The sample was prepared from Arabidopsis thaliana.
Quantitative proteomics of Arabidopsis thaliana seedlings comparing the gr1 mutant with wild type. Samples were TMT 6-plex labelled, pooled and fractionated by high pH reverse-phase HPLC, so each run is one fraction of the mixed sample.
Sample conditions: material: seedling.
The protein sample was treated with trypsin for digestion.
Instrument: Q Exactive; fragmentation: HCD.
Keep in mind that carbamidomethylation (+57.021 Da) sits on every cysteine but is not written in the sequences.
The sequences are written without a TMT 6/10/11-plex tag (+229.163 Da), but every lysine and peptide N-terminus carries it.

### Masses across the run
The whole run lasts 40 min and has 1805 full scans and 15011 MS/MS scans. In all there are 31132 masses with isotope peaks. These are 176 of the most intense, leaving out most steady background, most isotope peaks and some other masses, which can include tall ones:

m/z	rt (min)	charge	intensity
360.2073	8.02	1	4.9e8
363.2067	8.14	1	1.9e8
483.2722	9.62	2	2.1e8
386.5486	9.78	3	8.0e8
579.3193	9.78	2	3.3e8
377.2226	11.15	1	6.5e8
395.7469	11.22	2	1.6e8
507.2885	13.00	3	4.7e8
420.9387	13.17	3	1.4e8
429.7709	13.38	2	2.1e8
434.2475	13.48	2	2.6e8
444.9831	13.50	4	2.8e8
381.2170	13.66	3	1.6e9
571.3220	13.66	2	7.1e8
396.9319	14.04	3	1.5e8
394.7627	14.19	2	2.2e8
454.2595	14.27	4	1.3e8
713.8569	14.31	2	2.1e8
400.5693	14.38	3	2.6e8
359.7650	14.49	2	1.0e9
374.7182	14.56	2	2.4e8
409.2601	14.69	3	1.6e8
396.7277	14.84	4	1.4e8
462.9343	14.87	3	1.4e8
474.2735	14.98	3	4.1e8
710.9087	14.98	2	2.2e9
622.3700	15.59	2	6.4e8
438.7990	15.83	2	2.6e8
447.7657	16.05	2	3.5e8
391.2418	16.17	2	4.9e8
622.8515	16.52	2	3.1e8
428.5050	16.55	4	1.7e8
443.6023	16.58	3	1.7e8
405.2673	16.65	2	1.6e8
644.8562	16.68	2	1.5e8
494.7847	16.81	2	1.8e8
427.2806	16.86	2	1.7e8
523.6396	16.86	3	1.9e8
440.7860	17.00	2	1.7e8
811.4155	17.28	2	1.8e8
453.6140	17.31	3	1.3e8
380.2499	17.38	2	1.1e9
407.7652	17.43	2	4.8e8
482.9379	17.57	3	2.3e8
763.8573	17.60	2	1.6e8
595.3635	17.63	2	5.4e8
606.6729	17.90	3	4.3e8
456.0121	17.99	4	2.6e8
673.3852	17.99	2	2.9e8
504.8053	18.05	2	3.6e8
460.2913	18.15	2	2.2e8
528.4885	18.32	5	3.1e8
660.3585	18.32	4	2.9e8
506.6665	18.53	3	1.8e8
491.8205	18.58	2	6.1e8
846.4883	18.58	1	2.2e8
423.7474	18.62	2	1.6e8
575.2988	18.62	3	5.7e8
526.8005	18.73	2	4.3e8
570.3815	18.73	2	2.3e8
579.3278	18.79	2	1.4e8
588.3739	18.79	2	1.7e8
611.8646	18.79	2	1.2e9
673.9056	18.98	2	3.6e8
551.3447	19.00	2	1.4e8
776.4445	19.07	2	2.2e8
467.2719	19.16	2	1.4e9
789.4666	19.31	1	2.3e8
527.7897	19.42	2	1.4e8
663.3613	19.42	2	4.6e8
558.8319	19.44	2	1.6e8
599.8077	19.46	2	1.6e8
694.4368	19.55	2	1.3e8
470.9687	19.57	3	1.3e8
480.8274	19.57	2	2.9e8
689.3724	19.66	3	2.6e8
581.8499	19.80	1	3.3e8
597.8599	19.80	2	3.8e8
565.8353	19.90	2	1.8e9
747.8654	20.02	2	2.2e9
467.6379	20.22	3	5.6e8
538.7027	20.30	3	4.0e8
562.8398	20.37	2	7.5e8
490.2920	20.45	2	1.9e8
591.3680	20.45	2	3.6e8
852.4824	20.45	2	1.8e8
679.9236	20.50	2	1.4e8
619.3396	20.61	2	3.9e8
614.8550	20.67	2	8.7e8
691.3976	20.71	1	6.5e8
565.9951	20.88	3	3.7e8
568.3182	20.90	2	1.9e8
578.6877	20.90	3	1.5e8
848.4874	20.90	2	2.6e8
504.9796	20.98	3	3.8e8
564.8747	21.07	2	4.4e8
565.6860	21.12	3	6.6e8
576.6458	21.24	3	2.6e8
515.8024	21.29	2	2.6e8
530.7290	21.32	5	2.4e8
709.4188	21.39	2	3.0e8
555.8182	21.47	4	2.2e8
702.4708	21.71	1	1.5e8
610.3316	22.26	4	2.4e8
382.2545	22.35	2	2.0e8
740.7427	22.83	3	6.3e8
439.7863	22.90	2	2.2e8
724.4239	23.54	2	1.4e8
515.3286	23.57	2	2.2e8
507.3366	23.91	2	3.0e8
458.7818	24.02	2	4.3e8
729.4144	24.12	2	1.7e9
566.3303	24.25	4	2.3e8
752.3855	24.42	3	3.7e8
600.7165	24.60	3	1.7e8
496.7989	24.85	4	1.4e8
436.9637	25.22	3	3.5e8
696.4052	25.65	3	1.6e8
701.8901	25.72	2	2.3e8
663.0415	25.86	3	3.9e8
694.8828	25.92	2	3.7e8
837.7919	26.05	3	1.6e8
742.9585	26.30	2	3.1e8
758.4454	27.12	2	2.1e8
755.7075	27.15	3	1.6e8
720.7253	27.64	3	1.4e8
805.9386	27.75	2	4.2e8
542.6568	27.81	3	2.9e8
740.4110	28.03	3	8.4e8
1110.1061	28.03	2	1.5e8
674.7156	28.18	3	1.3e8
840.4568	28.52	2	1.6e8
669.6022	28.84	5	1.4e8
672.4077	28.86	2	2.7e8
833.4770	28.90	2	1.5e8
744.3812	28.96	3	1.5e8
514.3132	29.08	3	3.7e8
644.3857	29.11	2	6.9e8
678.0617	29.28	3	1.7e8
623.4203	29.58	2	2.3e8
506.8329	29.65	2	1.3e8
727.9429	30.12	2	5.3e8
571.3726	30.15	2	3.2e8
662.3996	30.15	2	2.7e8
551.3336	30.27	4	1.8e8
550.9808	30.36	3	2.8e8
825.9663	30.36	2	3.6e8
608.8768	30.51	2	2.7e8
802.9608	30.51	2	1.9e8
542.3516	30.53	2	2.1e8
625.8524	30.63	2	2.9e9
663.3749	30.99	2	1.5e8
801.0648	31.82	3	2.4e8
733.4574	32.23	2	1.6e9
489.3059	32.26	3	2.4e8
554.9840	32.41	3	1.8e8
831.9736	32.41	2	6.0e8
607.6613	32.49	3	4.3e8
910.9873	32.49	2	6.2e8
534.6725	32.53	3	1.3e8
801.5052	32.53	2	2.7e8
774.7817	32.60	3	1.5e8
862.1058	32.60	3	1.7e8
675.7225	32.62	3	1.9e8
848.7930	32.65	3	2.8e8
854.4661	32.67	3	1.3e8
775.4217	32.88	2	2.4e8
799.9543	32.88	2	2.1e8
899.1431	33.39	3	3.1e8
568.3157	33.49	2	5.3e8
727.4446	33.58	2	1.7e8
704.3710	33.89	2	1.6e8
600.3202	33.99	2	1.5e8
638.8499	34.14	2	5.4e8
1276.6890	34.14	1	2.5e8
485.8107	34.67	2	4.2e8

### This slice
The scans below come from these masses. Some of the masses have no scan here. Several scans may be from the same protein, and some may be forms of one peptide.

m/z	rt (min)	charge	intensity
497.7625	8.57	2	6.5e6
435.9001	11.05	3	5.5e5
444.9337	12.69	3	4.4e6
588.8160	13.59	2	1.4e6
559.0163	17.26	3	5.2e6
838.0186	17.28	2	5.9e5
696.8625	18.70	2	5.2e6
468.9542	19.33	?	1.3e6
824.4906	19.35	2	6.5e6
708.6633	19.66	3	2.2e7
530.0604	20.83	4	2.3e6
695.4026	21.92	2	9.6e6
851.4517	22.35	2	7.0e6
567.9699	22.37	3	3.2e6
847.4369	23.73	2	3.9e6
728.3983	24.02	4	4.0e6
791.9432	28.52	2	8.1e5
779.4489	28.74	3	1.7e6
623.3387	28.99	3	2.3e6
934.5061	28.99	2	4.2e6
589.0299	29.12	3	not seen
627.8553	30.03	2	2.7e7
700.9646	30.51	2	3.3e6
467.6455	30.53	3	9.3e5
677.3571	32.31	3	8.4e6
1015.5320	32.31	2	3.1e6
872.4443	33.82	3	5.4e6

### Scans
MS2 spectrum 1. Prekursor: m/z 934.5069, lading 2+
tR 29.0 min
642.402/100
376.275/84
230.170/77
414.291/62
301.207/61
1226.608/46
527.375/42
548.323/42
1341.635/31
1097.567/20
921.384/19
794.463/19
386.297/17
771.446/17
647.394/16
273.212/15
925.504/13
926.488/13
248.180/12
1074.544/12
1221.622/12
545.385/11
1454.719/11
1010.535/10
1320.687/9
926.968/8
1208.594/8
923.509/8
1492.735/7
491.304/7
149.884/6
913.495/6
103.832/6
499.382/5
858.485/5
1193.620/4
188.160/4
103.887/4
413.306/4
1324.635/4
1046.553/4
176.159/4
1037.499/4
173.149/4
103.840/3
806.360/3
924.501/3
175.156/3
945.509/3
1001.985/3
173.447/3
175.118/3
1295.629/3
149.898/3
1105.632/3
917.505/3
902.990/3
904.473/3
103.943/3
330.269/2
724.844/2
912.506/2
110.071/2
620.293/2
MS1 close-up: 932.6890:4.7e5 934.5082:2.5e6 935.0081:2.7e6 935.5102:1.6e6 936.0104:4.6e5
Annotated peaks:
  230.17 whole tag
  273.21 a1+
  301.21 b1+
  376.28 y1+
  386.30 a2+
  414.29 b2+
  491.30 y2+
  499.38 a3+
  527.38 b3+
  548.32 y3+
  642.40 b4+
  647.39 y4+
  771.45 b5+
  794.46 y5+
  858.49 b6+
  923.51 y6+
  925.50 precursor-H2O++
  945.51 b7+
  1010.54 y7+
  1046.55 a8+
  1074.54 b8+
  1097.57 y8+
  1193.62 a9+
  1208.59 y9-H2O+
  1221.62 b9+
  1226.61 y9+
  1320.69 b10+
  1341.64 y10+
  1454.72 y11+
  1492.74 b12+
Putative peptide: AILN[+0.9840]ESSEFVGDK
Assignment confidence: very high
Protein: Triosephosphate isomerase, cytosolic (CTIMC, P48491)

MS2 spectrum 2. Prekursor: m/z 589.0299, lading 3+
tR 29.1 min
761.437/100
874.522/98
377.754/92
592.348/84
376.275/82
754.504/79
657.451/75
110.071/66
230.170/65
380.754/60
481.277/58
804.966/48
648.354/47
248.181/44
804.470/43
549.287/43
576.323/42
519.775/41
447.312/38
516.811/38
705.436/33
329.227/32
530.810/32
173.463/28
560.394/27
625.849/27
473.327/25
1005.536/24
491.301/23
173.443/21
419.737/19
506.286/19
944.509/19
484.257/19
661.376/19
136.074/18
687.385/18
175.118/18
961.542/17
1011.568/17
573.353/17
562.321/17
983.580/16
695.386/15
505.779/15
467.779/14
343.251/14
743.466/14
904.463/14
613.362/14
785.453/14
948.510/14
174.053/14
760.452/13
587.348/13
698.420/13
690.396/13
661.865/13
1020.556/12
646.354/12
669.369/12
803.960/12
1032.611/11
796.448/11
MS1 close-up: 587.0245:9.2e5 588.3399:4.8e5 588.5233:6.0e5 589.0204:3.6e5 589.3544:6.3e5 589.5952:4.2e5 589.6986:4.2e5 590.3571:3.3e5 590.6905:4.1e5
Annotated peaks:
  110.07 imm. H
  230.17 whole tag
  329.23 y4++
  376.28 y1+
  377.75 y5++
  447.31 y2+
  506.29 b7++
  549.29 b3+
  560.39 y3+
  648.35 b4+
  657.45 y4+
  754.50 y5+
  761.44 b5+
  874.52 b6+
  983.58 a7+
  1011.57 b7+
Putative peptide: FGDVILHPPLAK
Assignment confidence: very high
Protein: hypothetical protein (AT9943_LOCUS9955, A0A7G2ELM8)

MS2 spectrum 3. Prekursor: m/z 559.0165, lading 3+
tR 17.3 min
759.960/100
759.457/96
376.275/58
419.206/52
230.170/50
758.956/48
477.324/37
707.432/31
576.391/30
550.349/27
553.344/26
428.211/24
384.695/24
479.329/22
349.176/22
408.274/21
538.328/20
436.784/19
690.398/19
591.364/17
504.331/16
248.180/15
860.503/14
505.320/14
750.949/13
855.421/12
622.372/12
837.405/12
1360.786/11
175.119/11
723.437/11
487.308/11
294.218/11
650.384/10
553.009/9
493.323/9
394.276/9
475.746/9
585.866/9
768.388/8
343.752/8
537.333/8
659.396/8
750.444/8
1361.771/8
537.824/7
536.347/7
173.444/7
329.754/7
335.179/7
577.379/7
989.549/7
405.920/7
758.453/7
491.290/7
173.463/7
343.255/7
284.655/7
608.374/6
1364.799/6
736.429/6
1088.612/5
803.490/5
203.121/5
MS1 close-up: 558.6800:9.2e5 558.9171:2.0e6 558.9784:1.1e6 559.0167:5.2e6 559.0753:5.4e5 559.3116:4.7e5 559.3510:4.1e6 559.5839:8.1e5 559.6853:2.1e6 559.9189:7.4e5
Annotated peaks:
  230.17 whole tag
  294.22 b1++
  343.75 b2++
  376.28 y1+
  408.27 b3++
  428.21 int. LNAE
  436.78 b4++
  487.31 y2-H2O+
  493.32 b5++
  505.32 y2+
  550.35 b6++
  553.01 precursor-H2O+++
  553.34 precursor-NH3+++
  585.87 b7++
  650.38 b8++
  690.40 y4+
  803.49 y5+
  860.50 y6+
  989.55 y7+
  1088.61 y8+
Putative peptide: KVEGLNAEK
Assignment confidence: very high
Protein: Arginine-aspartate-rich RNA binding protein-like (LUC7RL, P94088)

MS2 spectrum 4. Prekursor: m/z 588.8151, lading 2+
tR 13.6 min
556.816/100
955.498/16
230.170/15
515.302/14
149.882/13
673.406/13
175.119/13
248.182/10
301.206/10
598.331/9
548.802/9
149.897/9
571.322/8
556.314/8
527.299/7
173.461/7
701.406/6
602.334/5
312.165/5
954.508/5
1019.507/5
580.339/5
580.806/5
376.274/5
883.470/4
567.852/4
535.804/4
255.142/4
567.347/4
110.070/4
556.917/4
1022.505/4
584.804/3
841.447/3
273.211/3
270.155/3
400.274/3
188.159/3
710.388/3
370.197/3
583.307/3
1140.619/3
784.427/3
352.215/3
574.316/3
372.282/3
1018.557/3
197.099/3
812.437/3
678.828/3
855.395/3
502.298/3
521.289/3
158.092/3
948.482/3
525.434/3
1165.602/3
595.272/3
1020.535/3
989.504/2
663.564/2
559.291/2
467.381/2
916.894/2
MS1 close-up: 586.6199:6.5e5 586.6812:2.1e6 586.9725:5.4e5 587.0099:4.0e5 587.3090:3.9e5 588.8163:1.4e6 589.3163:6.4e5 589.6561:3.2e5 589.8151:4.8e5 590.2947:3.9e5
Annotated peaks:
  158.09 y1-NH3+
  175.12 y1+
  230.17 whole tag
  255.14 y2-NH3+
  273.21 a1+
  301.21 b1+
  312.17 y3-NH3+
  372.28 a2+
  400.27 b2+
  515.30 b3+
  556.82 precursor-CH4SO++
  598.33 y6-CH4SO+
  602.33 b4+
  673.41 a5+
  701.41 b5+
Putative peptide: AVDSVM[+15.9949]GPR
Assignment confidence: moderate
Protein: CHCH domain protein (AT12CYS-1, F4KDN4), if the peptide is right

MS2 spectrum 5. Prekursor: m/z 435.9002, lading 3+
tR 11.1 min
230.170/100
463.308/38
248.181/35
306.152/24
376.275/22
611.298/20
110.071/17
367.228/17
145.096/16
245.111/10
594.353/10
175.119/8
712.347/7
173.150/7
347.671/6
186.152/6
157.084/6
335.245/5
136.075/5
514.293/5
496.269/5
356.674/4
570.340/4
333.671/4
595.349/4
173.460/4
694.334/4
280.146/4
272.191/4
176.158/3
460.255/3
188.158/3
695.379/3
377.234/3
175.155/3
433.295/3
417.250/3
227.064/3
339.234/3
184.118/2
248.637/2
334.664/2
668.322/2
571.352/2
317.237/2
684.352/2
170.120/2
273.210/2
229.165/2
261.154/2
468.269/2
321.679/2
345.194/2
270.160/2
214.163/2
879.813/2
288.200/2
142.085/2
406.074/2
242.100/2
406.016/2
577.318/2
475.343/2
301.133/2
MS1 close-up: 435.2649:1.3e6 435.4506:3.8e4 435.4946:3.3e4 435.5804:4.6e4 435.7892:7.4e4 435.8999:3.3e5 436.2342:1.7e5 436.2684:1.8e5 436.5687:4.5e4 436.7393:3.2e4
Annotated peaks:
  110.07 imm. H
  184.12 b1++
  230.17 whole tag
  248.64 b2++
  306.15 b3++
  339.23 a1+
  347.67 b4-H2O++
  356.67 b4++
  367.23 b1+
  376.28 y1+
  463.31 y2+
  496.27 b2+
  577.32 y3-NH3+
  594.35 y3+
  611.30 b3+
  684.35 a4+
  694.33 b4-H2O+
  712.35 b4+
Putative peptide: HEDTMSK
Assignment confidence: very high
Protein: 26S proteasome non-ATPase regulatory subunit 1 homolog A (RPN2A, O48844) (or a close relative)

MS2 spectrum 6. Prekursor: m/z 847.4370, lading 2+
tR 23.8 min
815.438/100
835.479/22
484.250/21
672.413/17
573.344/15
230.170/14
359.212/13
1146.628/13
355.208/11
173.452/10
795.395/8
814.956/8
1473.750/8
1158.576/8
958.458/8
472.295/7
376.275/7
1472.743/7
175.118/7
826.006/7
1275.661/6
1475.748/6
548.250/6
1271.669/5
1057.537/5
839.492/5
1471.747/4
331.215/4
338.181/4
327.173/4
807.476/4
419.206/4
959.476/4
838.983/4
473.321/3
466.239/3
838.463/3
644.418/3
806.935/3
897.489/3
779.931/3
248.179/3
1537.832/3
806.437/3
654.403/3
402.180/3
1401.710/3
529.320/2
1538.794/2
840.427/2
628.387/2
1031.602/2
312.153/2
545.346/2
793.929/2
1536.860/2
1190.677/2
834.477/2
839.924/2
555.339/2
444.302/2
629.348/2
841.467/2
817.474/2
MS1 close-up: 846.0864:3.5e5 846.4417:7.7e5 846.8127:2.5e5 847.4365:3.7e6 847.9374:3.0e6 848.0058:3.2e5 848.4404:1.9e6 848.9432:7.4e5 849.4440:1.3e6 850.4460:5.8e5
Annotated peaks:
  175.12 y1+
  230.17 whole tag
  312.15 int. PVD
  331.22 a1+
  355.21 y3-CH4SO+
  359.21 b1+
  402.18 y3-NH3+
  419.21 y3+
  444.30 a2+
  472.30 b2+
  484.25 y4-CH4SO+
  545.35 a3+
  548.25 y4+
  555.34 b3-H2O+
  573.34 b3+
  644.42 a4+
  654.40 b4-H2O+
  672.41 b4+
  795.40 y7-CH4SO+
  807.48 a5+
  815.44 precursor-CH4SO++
  817.47 b5-H2O+
  835.48 b5+
  958.46 y8-CH4SO+
  1031.60 b7+
  1146.63 b8+
  1158.58 y10-CH4SO+
  1271.67 y11-CH4SO+
  1275.66 b9+
Putative peptide: ELTVYPVDEPM[+15.9949]R
Assignment confidence: very high
Protein: GDSL esterase/lipase 22 (GLL22, Q1H583)

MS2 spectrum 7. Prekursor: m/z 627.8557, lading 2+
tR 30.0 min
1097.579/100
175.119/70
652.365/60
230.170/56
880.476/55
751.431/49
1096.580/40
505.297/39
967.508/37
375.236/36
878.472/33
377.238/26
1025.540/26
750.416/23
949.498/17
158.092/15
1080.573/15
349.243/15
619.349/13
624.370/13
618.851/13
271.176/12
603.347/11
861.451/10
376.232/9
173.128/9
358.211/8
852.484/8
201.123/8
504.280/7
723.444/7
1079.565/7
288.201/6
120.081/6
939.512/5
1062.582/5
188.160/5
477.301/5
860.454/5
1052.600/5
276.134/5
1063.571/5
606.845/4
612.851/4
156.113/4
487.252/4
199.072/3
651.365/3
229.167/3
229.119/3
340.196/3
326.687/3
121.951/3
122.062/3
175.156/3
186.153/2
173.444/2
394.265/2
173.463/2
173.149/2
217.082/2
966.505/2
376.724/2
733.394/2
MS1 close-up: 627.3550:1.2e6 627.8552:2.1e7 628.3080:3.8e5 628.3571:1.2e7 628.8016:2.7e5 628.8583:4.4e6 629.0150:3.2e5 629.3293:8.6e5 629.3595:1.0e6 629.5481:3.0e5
Annotated peaks:
  120.08 imm. F
  158.09 y1-NH3+
  173.13 int. SL-CO
  175.12 y1+
  199.07 int. ES-H2O
  201.12 int. SL
  217.08 int. ES
  229.12 int. VE
  230.17 whole tag
  271.18 y2-NH3+
  276.13 int. QF
  288.20 y2+
  349.24 a1+
  358.21 y3-NH3+
  375.24 y3+
  377.24 b1+
  477.30 a2+
  487.25 y4-NH3+
  504.28 y4+
  505.30 b2+
  603.35 y5+
  618.85 precursor-H2O++
  619.35 precursor-H2O++ M+1
  624.37 a3+
  652.37 b3+
  723.44 a4+
  733.39 y6-NH3+
  750.42 y6+
  751.43 b4+
  852.48 a5+
  860.45 y7-H2O+
  861.45 y7-NH3+
  878.47 y7+
  880.48 b5+
  939.51 a6+
  949.50 b6-H2O+
  967.51 b6+
  1062.58 b7-H2O+
  1063.57 b7-NH3+
Putative peptide: FQFVESLR
Assignment confidence: very high
Protein: NADH-ubiquinone oxidoreductase chain 4 (ND4, P93313)

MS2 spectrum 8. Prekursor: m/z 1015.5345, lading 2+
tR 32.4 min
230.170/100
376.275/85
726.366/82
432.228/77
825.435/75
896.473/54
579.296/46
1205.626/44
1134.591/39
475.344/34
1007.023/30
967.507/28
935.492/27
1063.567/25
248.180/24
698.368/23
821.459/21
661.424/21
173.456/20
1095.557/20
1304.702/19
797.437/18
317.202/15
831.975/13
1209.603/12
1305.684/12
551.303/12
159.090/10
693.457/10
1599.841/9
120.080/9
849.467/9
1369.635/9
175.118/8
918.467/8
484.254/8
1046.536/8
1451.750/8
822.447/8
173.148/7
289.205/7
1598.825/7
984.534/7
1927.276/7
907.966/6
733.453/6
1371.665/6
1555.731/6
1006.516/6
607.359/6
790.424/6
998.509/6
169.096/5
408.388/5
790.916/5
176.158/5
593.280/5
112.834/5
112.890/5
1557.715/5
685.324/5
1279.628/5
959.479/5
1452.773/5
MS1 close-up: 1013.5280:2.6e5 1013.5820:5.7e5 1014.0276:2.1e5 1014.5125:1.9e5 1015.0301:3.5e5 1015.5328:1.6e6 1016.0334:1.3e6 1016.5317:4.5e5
Annotated peaks:
  120.08 imm. F
  159.09 imm. W
  230.17 whole tag
  289.21 a1+
  317.20 b1+
  376.28 y1+
  432.23 b2+
  475.34 y2+
  551.30 a3+
  579.30 b3+
  661.42 y3+
  698.37 a4+
  726.37 b4+
  797.44 a5+
  821.46 y4+
  825.44 b5+
  896.47 b6+
  918.47 y5-NH3+
  935.49 y5+
  967.51 b7+
  1006.52 precursor-H2O++
  1007.02 precursor-NH3++
  1046.54 y6-NH3+
  1063.57 y6+
  1095.56 b8+
  1134.59 y7+
  1205.63 y8+
  1209.60 b9+
  1304.70 y9+
  1369.64 b10+
  1451.75 y10+
  1555.73 b11+
  1598.83 y11+
  1599.84 y11+ M+1
Putative peptide: SDFFVAAQNCWVK
Assignment confidence: very high
Protein: Triosephosphate isomerase, cytosolic (CTIMC, P48491)

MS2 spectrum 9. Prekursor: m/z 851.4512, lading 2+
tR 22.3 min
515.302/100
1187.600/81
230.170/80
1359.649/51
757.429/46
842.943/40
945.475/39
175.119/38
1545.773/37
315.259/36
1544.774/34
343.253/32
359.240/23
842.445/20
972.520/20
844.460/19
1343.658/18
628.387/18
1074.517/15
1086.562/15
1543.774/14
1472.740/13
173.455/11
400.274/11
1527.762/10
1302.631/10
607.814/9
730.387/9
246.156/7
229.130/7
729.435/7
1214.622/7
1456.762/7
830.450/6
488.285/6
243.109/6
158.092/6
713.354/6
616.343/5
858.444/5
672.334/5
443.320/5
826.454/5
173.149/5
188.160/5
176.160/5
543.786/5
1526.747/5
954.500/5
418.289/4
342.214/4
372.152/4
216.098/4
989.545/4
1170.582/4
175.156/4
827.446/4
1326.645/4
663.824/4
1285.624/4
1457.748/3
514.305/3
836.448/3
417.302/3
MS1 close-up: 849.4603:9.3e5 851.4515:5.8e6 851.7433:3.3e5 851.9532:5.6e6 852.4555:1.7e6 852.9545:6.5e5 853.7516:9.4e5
Annotated peaks:
  158.09 y1-NH3+
  175.12 y1+
  216.10 int. SQ
  229.13 y2-NH3+
  230.17 whole tag
  243.11 int. QN
  246.16 y2+
  315.26 a1+
  342.21 y3-NH3+
  343.25 b1+
  359.24 y3+
  372.15 int. NQE
  400.27 b2+
  488.29 y4+
  515.30 b3+
  616.34 y5+
  628.39 b4+
  713.35 y6-NH3+
  729.44 a5+
  730.39 y6+
  757.43 b5+
  826.45 b6-H2O+
  842.45 precursor-H2O++
  842.94 precursor-NH3++
  844.46 b6+
  858.44 y7+
  945.48 y8+
  954.50 b7-H2O+
  972.52 b7+
  1074.52 y9+
  1086.56 b8+
  1170.58 y10-NH3+
  1187.60 y10+
  1214.62 b9+
  1302.63 y11+
  1326.65 b10-NH3+
  1343.66 b10+
  1359.65 y12+
Putative peptide: IGDLESQNQELAR
Assignment confidence: very high
Protein: Peroxisomal and mitochondrial division factor 2 (PMD2, Q9SHJ6)

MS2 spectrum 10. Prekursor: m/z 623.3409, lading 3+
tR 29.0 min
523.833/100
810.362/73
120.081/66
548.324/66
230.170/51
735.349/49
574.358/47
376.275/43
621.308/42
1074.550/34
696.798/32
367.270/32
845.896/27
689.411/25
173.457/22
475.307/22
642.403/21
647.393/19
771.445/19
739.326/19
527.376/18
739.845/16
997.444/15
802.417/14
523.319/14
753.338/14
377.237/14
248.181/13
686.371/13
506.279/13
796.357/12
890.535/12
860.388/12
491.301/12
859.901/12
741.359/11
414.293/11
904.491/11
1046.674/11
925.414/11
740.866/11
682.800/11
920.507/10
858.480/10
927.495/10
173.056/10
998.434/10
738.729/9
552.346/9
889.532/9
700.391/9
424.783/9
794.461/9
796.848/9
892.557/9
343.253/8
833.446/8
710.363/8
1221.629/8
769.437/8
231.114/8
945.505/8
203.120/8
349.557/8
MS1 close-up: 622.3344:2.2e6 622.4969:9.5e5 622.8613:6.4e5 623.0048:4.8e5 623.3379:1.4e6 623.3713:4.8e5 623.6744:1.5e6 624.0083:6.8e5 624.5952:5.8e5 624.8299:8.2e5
The same neutral mass as scan 1, in a different charge state and at about the same time. Shared peaks include scan 1's b7+, b8+, b9+, y1+, y2+, y3+, y4+ and y5+.
Annotated peaks:
  120.08 imm. F
  230.17 whole tag
  376.28 y1+
  414.29 b2+
  491.30 y2+
  527.38 b3+
  548.32 y3+
  642.40 b4+
  647.39 y4+
  771.45 b5+
  794.46 y5+
  858.48 b6+
  927.50 b7-H2O+
  945.51 b7+
  1074.55 b8+
  1221.63 b9+
Putative peptide: AILN[+0.9840]ESSEFVGDK
Assignment confidence: very high
Protein: Triosephosphate isomerase, cytosolic (CTIMC, P48491)

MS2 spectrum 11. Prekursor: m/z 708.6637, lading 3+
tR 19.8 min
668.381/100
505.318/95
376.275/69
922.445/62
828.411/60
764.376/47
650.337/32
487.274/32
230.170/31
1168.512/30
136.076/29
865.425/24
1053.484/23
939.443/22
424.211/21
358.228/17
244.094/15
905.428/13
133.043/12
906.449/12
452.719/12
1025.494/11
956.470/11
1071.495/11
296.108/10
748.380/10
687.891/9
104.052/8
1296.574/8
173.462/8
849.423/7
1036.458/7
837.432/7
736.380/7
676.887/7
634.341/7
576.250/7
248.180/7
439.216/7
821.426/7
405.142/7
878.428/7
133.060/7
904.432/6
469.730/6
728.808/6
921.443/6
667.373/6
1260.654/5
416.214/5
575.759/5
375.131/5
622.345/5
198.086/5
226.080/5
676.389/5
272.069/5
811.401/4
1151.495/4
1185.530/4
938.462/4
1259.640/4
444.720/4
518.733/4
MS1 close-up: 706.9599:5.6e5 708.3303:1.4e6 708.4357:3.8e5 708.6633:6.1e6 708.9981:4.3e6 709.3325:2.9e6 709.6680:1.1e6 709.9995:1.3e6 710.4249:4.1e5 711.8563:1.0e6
Annotated peaks:
  104.05 imm. M
  133.04 imm. C(cam)
  136.08 imm. Y
  230.17 whole tag
  244.09 int. DQ
  358.23 b1+
  375.13 int. MDQ
  376.28 y1+
  405.14 int. TGMD
  469.73 y5-H2O++
  487.27 b2+
  505.32 y2+
  650.34 b3+
  668.38 y3+
  736.38 a4+
  764.38 b4+
  828.41 y4+
  837.43 a5+
  865.43 b5+
  904.43 b6-H2O+
  922.45 b6+
  938.46 y5-H2O+
  939.44 y5-NH3+
  956.47 y5+
  1025.49 a7+
  1036.46 b7-NH3+
  1053.48 b7+
  1071.50 y6+
  1151.50 b8-NH3+
  1168.51 b8+
  1296.57 b9+
Putative peptide: QEYNTGMDQCYEK
Assignment confidence: very high
Protein: GDSL esterase/lipase 22 (GLL22, Q1H583)

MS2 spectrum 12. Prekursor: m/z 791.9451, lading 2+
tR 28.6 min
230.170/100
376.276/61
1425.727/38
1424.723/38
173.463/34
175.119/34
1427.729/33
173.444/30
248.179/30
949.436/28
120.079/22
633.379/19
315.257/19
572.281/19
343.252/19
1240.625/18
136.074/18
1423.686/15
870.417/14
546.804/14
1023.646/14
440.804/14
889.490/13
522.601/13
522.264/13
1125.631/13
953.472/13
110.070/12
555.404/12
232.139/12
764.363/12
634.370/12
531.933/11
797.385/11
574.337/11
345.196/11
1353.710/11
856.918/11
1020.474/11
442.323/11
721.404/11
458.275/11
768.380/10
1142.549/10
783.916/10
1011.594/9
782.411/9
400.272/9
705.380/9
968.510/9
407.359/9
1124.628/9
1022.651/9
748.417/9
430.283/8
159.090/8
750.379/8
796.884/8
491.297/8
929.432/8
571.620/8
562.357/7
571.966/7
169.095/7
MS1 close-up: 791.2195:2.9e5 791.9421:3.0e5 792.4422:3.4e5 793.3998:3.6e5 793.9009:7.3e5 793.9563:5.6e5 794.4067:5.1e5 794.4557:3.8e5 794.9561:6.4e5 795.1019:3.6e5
Annotated peaks:
  120.08 imm. F
  136.07 imm. Y
  175.12 y1+
  230.17 whole tag
  315.26 a1+
  343.25 b1+
  442.32 b2+
  555.40 b3+
  572.28 y4+
  1011.59 b7+
  1240.63 y10+
Putative peptide: IVLVNQDSFYR
Assignment confidence: high
Protein: Uridine/cytidine kinase UKL1, chloroplastic (UKL2, Q9LK34)

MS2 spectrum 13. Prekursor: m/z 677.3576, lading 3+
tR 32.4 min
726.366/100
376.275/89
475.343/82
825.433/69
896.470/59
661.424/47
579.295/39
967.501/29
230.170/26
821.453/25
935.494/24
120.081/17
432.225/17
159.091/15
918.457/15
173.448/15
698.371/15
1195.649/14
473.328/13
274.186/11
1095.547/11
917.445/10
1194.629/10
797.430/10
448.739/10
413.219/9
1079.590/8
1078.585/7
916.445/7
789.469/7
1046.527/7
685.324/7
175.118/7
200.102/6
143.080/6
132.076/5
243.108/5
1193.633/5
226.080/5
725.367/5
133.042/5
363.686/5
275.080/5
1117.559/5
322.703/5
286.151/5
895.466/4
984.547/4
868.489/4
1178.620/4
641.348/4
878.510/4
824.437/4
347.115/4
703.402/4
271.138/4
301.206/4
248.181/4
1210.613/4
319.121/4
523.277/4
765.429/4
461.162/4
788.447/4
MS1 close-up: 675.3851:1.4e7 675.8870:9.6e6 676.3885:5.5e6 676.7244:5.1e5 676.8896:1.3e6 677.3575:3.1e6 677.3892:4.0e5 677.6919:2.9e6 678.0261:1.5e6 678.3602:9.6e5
The same neutral mass as scan 8, at another charge and at about the same time. Recurring here: that scan's b5+, b6+, b7+, y1+, y2+, y3+, y4+ and y5+.
Annotated peaks:
  120.08 imm. F
  133.04 imm. C(cam)
  143.08 int. AA
  159.09 imm. W
  200.10 int. AQ
  230.17 whole tag
  243.11 int. QN
  271.14 int. AAQ
  275.08 int. NC
  319.12 int. CW-CO
  322.70 y3-NH3++
  347.12 int. CW
  376.28 y1+
  432.23 b2+
  461.16 int. NCW
  475.34 y2+
  579.30 b3+
  661.42 y3+
  698.37 a4+
  726.37 b4+
  821.45 y4+
  825.43 b5+
  896.47 b6+
  935.49 y5+
  967.50 b7+
  1046.53 y6-NH3+
  1117.56 y7-NH3+
Putative peptide: SDFFVAAQNCWVK
Assignment confidence: very high
Protein: Triosephosphate isomerase, cytosolic (CTIMC, P48491)

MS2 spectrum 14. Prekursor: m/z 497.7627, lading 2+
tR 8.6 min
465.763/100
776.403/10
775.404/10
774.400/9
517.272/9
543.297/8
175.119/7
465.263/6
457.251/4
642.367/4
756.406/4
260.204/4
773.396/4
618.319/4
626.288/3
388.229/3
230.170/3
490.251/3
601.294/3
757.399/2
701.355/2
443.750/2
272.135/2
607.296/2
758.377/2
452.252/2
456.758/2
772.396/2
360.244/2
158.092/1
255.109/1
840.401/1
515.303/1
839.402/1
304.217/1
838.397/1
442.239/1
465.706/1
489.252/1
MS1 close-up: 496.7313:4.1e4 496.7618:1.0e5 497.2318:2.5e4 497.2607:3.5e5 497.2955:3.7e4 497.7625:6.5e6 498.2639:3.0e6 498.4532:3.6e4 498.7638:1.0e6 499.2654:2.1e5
Annotated peaks:
  158.09 y1-NH3+
  175.12 y1+
  230.17 whole tag
  465.76 precursor-CH4SO++
  489.25 precursor-NH3++
  517.27 y5+
  601.29 y6-NH3+
  618.32 y6+
  756.41 b6-CH4SO+
Putative peptide: M[+15.9949]TSSAPR
Assignment confidence: moderate
Protein: Uncharacterized protein (Q0WPG2), if the peptide is right

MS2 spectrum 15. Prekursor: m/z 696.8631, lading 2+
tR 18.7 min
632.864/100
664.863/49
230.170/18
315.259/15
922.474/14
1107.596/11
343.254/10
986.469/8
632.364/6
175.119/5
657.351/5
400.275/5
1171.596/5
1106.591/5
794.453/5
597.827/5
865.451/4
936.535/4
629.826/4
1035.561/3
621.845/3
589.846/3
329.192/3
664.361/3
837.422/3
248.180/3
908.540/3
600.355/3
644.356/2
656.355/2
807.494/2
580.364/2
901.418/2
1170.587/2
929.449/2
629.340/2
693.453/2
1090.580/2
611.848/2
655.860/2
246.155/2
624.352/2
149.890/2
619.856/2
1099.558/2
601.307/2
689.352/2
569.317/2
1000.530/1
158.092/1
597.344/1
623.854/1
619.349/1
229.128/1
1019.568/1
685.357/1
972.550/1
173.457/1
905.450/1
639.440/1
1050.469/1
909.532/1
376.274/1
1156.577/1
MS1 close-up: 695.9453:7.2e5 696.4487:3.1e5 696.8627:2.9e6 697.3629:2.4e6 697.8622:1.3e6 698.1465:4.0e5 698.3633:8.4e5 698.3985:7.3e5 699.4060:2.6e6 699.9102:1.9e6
Annotated peaks:
  158.09 y1-NH3+
  175.12 y1+
  229.13 y2-NH3+
  230.17 whole tag
  246.16 y2+
  315.26 a1+
  329.19 y3-CH4SO+
  343.25 b1+
  400.28 b2+
  580.36 b4-CH4SO+
  644.36 b4+
  664.86 precursor-CH4SO++
  685.36 y6-CH4SO+
  693.45 b5-CH4SO+
  807.49 b6-CH4SO+
  929.45 y8-CH4SO+
  936.54 b7-CH4SO+
  986.47 y9-CH4SO+
  1000.53 b7+
  1050.47 y9+
Putative peptide: IGPM[+15.9949]LNEM[+15.9949]AR
Assignment confidence: high
Protein: GDSL esterase/lipase 22 (GLL22, Q1H583)

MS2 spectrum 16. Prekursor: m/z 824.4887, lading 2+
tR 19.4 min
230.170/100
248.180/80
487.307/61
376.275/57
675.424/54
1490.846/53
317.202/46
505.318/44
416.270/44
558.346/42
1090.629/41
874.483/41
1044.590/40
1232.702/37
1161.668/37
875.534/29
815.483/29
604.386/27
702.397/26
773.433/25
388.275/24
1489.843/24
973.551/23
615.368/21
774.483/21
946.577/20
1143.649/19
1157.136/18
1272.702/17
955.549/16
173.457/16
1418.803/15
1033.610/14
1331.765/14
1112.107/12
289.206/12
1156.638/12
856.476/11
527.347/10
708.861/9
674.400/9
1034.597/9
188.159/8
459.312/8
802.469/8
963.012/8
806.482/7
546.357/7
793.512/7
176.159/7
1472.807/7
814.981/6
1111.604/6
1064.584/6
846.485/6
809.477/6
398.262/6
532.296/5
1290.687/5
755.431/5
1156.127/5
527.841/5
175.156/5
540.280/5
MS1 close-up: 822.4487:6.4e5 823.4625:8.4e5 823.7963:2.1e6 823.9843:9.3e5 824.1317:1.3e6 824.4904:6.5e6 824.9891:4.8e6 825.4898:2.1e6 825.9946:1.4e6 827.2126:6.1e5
Annotated peaks:
  230.17 whole tag
  289.21 a1+
  317.20 b1+
  376.28 y1+
  388.28 a2+
  398.26 b2-H2O+
  416.27 b2+
  459.31 a3+
  487.31 b3+
  505.32 y2+
  558.35 b4+
  604.39 y3+
  615.37 b5+
  674.40 a6+
  675.42 y4+
  702.40 b6+
  755.43 b7-H2O+
  773.43 b7+
  815.48 precursor-H2O++
  846.49 a8+
  856.48 b8-H2O+
  874.48 b8+
  875.53 y6+
  946.58 y7+
  955.55 b9-H2O+
  973.55 b9+
  1033.61 y8+
  1044.59 b10+
  1090.63 y9+
  1143.65 b11+
  1161.67 y10+
  1232.70 y11+
  1272.70 b12+
  1331.77 y12+
Putative peptide: SVAAGSATVAVEK
Assignment confidence: very high
Protein: Aha1 domain-containing protein (MEC18.18, Q9LHL7)

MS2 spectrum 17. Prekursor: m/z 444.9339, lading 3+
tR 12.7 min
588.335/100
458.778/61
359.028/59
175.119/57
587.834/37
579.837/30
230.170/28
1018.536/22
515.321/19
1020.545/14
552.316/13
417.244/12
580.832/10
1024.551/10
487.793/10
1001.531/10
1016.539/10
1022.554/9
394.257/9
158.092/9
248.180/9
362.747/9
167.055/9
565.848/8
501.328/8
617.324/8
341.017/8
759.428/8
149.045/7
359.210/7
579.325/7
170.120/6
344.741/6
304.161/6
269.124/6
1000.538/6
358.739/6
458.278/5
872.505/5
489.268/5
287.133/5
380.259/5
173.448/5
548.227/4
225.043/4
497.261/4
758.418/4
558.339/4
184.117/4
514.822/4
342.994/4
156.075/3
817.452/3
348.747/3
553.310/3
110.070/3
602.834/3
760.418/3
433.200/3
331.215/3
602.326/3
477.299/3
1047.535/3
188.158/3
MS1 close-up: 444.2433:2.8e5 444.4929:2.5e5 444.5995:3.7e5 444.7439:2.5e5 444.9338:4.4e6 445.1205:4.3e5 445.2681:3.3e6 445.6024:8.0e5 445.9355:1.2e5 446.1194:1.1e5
Annotated peaks:
  158.09 y1-NH3+
  175.12 y1+
  230.17 whole tag
  287.13 y2-NH3+
  304.16 y2+
  331.22 a1+
  358.74 b2++
  359.21 b1+
  394.26 b3++
  417.24 y3+
  458.78 b4++
  487.79 y6++
  515.32 b5++
  579.84 b6++
  617.32 y5+
Putative peptide: EKAEIER
Assignment confidence: very high
Protein: hypothetical protein (AT9943_LOCUS9955, A0A7G2ELM8)

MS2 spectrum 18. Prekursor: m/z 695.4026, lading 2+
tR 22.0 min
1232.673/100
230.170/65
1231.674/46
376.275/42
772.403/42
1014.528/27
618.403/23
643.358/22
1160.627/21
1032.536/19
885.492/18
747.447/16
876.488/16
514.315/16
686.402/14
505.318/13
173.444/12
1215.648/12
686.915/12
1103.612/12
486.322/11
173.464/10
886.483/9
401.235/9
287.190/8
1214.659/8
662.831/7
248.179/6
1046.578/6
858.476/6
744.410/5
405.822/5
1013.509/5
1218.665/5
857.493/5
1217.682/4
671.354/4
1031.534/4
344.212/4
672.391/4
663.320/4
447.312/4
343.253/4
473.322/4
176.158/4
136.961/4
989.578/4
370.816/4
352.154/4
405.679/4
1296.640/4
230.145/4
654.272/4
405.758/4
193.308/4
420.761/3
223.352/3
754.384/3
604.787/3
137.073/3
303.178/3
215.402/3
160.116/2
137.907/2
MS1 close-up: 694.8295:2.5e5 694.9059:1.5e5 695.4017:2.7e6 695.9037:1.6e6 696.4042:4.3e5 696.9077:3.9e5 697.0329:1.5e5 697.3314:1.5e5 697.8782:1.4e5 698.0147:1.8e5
Annotated peaks:
  230.17 whole tag
  287.19 b1+
  344.21 b2+
  376.28 y1+
  401.24 b3+
  486.32 a4+
  505.32 y2+
  514.32 b4+
  618.40 y3+
  643.36 b5+
  686.40 precursor-H2O++
  744.41 a6+
  747.45 y4+
  754.38 b6-H2O+
  772.40 b6+
  857.49 a7+
  858.48 y5-H2O+
  876.49 y5+
  885.49 b7+
  989.58 y6+
  1014.53 b8+
  1046.58 y7+
  1103.61 y8+
Putative peptide: GGGIEELEK
Assignment confidence: very high
Protein: Peroxisomal and mitochondrial division factor 2 (PMD2, Q9SHJ6)

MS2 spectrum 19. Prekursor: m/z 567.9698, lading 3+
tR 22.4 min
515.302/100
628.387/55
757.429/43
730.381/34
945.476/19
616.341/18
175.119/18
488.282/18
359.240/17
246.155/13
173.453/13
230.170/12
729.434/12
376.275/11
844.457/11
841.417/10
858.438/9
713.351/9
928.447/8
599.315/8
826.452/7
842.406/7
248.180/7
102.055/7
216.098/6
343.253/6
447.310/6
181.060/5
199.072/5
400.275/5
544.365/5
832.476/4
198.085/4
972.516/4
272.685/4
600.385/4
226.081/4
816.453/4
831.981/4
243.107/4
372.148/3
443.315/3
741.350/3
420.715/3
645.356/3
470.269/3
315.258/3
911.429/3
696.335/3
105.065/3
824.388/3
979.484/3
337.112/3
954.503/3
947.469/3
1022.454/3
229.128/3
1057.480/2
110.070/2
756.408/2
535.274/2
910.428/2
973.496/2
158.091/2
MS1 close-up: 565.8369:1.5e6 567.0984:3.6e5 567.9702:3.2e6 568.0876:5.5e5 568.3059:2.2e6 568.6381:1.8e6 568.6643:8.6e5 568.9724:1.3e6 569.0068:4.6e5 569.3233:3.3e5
The same neutral mass as scan 9, in a different charge state and at about the same time. The peaks in common include that scan's y1+, y2+, y3+, y4+, y5+, y6+, y7+ and y8+.
Annotated peaks:
  102.06 imm. E
  158.09 y1-NH3+
  175.12 y1+
  198.09 int. SQ-H2O
  216.10 int. SQ
  229.13 y2-NH3+
  230.17 whole tag
  243.11 int. QN
  246.16 y2+
  315.26 a1+
  343.25 b1+
  359.24 y3+
  372.15 int. NQE
  400.28 b2+
  420.72 y7-H2O++
  470.27 y4-H2O+
  488.28 y4+
  515.30 b3+
  599.32 y5-NH3+
  616.34 y5+
  628.39 b4+
  713.35 y6-NH3+
  729.43 a5+
  730.38 y6+
  757.43 b5+
  826.45 b6-H2O+
  841.42 y7-NH3+
  844.46 b6+
  858.44 y7+
  928.45 y8-NH3+
  945.48 y8+
  954.50 b7-H2O+
  972.52 b7+
  1057.48 y9-NH3+
Putative peptide: IGDLESQNQELAR
Assignment confidence: very high
Protein: Peroxisomal and mitochondrial division factor 2 (PMD2, Q9SHJ6)

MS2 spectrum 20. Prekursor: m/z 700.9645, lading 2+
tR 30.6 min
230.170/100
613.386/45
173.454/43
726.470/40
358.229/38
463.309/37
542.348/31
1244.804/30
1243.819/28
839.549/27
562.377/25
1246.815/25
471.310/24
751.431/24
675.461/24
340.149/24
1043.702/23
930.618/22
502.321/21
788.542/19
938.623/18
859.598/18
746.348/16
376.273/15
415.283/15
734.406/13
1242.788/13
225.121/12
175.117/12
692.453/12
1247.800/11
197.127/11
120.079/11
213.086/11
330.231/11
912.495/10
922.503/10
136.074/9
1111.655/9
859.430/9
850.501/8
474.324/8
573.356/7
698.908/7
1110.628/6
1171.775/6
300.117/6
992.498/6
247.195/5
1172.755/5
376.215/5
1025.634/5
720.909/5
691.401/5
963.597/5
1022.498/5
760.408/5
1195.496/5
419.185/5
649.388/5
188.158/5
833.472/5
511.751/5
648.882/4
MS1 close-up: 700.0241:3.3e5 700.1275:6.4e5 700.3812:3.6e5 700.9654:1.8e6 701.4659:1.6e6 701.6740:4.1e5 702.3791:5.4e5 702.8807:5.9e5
Annotated peaks:
  230.17 whole tag
  330.23 a1+
  358.23 b1+
  376.27 y1+
  463.31 y2+
  471.31 b2+
  542.35 b3+
  562.38 y3+
  613.39 b4+
  675.46 y4+
  692.45 precursor-NH3++
  726.47 b5+
  788.54 y5+
  839.55 b6+
  930.62 y7+
  938.62 b7+
  1043.70 y8+
Putative peptide: QLAALLVSK
Assignment confidence: very high
Protein: 26S proteasome non-ATPase regulatory subunit 1 homolog A (RPN2A, O48844)

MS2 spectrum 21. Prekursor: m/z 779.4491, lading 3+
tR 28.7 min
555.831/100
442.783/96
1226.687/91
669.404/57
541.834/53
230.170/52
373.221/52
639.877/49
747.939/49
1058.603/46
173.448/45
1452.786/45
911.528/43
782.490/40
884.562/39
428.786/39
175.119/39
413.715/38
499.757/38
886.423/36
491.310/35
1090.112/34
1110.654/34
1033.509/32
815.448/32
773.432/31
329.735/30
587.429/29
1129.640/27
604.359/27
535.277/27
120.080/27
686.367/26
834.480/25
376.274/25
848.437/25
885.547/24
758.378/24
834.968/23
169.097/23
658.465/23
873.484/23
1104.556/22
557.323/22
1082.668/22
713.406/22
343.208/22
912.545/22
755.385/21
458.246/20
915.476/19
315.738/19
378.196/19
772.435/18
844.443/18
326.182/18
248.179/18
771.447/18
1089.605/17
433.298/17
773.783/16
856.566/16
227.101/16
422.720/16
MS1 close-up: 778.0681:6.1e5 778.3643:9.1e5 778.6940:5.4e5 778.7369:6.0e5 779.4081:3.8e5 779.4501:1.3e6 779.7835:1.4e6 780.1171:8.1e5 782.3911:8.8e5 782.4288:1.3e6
Annotated peaks:
  120.08 imm. F
  169.10 int. AP
  175.12 y1+
  227.10 int. PE
  230.17 whole tag
  326.18 y3-NH3+
  329.74 b2++
  343.21 y3+
  442.78 b4++
  491.31 b5++
  555.83 b6++
  587.43 b1+
  604.36 b7++
  639.88 b8++
  658.47 b2+
  669.40 y6+
  713.41 b9++
  773.78 precursor-NH3+++
  782.49 y7+
  834.48 b11++
  856.57 a4+
  884.56 b4+
  911.53 y8+
  1058.60 y9+
  1110.65 b6+
  1129.64 y10+
  1226.69 y11+
  1452.79 y13+
Putative peptide: KAPEPEPAFEILVNPAR
Assignment confidence: very high
Protein: 26S proteasome non-ATPase regulatory subunit 1 homolog A (RPN2A, O48844)

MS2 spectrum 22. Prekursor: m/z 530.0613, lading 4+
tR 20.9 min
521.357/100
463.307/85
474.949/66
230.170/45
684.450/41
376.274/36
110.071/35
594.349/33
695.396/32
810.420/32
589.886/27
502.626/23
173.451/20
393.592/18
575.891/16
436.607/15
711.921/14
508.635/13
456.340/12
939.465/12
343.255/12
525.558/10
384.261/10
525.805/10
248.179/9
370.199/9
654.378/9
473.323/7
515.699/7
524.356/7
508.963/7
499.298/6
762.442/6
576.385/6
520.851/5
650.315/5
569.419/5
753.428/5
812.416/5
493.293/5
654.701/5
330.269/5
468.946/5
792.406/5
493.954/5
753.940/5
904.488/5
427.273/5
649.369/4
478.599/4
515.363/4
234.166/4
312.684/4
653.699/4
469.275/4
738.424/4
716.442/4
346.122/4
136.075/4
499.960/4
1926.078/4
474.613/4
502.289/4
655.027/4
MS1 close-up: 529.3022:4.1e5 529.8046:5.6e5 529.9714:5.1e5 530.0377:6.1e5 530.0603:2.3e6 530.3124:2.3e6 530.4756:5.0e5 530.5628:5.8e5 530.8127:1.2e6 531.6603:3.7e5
Compared with scan 5, this peptide measures about 811.54 Da heavier. Recurring here: scan 5's y1+, y2+ and y3+. Moved by the same mass, divided by the ion's charge: that scan's b1++ to 589.89 (b6++ here), b3++ to 711.92 (b8++ here), b4++ to 762.44 (b9++ here).
Annotated peaks:
  110.07 imm. H
  230.17 whole tag
  343.26 b1+
  346.12 int. EDT
  376.27 y1+
  393.59 b6+++
  436.61 b7+++
  456.34 b2+
  463.31 y2+
  474.95 b8+++
  478.60 y8+++
  508.64 b9+++
  521.36 b5++
  525.56 precursor-H2O++++
  525.81 precursor-NH3++++
  569.42 b3+
  589.89 b6++
  594.35 y3+
  684.45 b4+
  695.40 y4+
  711.92 b8++
  753.94 b9-NH3++
  762.44 b9++
  792.41 y5-H2O+
  810.42 y5+
  939.47 y6+
Putative peptide: IILDKHEDTMSK
Assignment confidence: very high
Protein: 26S proteasome non-ATPase regulatory subunit 1 homolog A (RPN2A, O48844) (or a close relative)

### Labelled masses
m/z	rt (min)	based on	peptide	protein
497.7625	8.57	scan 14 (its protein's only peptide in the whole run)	M[+15.9949]TSSAPR (uncertain)	Uncharacterized protein (Q0WPG2), if the peptide is right (rests on one peptide)
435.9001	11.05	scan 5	HEDTMSK	RPN2A (or a close relative)
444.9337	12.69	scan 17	EKAEIER	hypothetical protein (A0A7G2ELM8)
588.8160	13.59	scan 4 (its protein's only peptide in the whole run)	AVDSVM[+15.9949]GPR (uncertain)	AT12CYS-1, if the peptide is right (rests on one peptide)
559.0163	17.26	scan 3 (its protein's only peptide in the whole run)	KVEGLNAEK	LUC7RL (rests on one peptide)
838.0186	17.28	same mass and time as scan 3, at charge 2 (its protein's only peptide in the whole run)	KVEGLNAEK	LUC7RL (rests on one peptide)
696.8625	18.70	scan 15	IGPM[+15.9949]LNEM[+15.9949]AR	GLL22
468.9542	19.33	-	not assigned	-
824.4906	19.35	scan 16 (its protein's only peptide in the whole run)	SVAAGSATVAVEK	MEC18.18 (rests on one peptide)
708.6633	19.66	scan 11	QEYNTGMDQCYEK	GLL22
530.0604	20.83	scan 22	IILDKHEDTMSK	RPN2A (or a close relative)
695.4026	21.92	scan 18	GGGIEELEK	PMD2
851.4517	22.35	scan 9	IGDLESQNQELAR	PMD2
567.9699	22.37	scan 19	IGDLESQNQELAR	PMD2
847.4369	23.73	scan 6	ELTVYPVDEPM[+15.9949]R	GLL22
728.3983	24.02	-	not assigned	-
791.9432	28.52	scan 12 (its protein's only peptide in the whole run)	IVLVNQDSFYR	UKL2 (rests on one peptide)
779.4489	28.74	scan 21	KAPEPEPAFEILVNPAR	RPN2A
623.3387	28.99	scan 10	AILN[+0.9840]ESSEFVGDK	CTIMC
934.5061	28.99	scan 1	AILN[+0.9840]ESSEFVGDK	CTIMC
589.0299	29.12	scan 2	FGDVILHPPLAK	hypothetical protein (A0A7G2ELM8)
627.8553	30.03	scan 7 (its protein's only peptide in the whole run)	FQFVESLR	ND4 (rests on one peptide)
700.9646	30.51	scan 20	QLAALLVSK	RPN2A
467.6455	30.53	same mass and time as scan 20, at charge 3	QLAALLVSK	RPN2A
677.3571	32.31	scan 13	SDFFVAAQNCWVK	CTIMC
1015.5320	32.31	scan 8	SDFFVAAQNCWVK	CTIMC
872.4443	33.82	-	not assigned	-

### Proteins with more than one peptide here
- Scans 1, 8, 10 and 13: 2 peptides of Triosephosphate isomerase, cytosolic (CTIMC, P48491). These scans cover residues 58-70 and 101-113 of its 254 residues.
- Scans 2 and 17: 2 peptides of hypothetical protein (AT9943_LOCUS9955, A0A7G2ELM8). These scans cover residues 1427-1433 and 1570-1581 of its 1842 residues.
- Scans 5, 20, 21 and 22: 4 peptides of 26S proteasome non-ATPase regulatory subunit 1 homolog A (RPN2A, O48844). These scans cover residues 64-72, 726-737 and 903-919 of its 1004 residues. 2 of the peptides could also come from a close relative.
- Scans 6, 11 and 15: 3 peptides of GDSL esterase/lipase 22 (GLL22, Q1H583). These scans cover residues 220-232, 244-253 and 353-364 of its 391 residues.
- Scans 9, 18 and 19: 2 peptides of Peroxisomal and mitochondrial division factor 2 (PMD2, Q9SHJ6). These scans cover residues 38-50 and 143-151 of its 323 residues.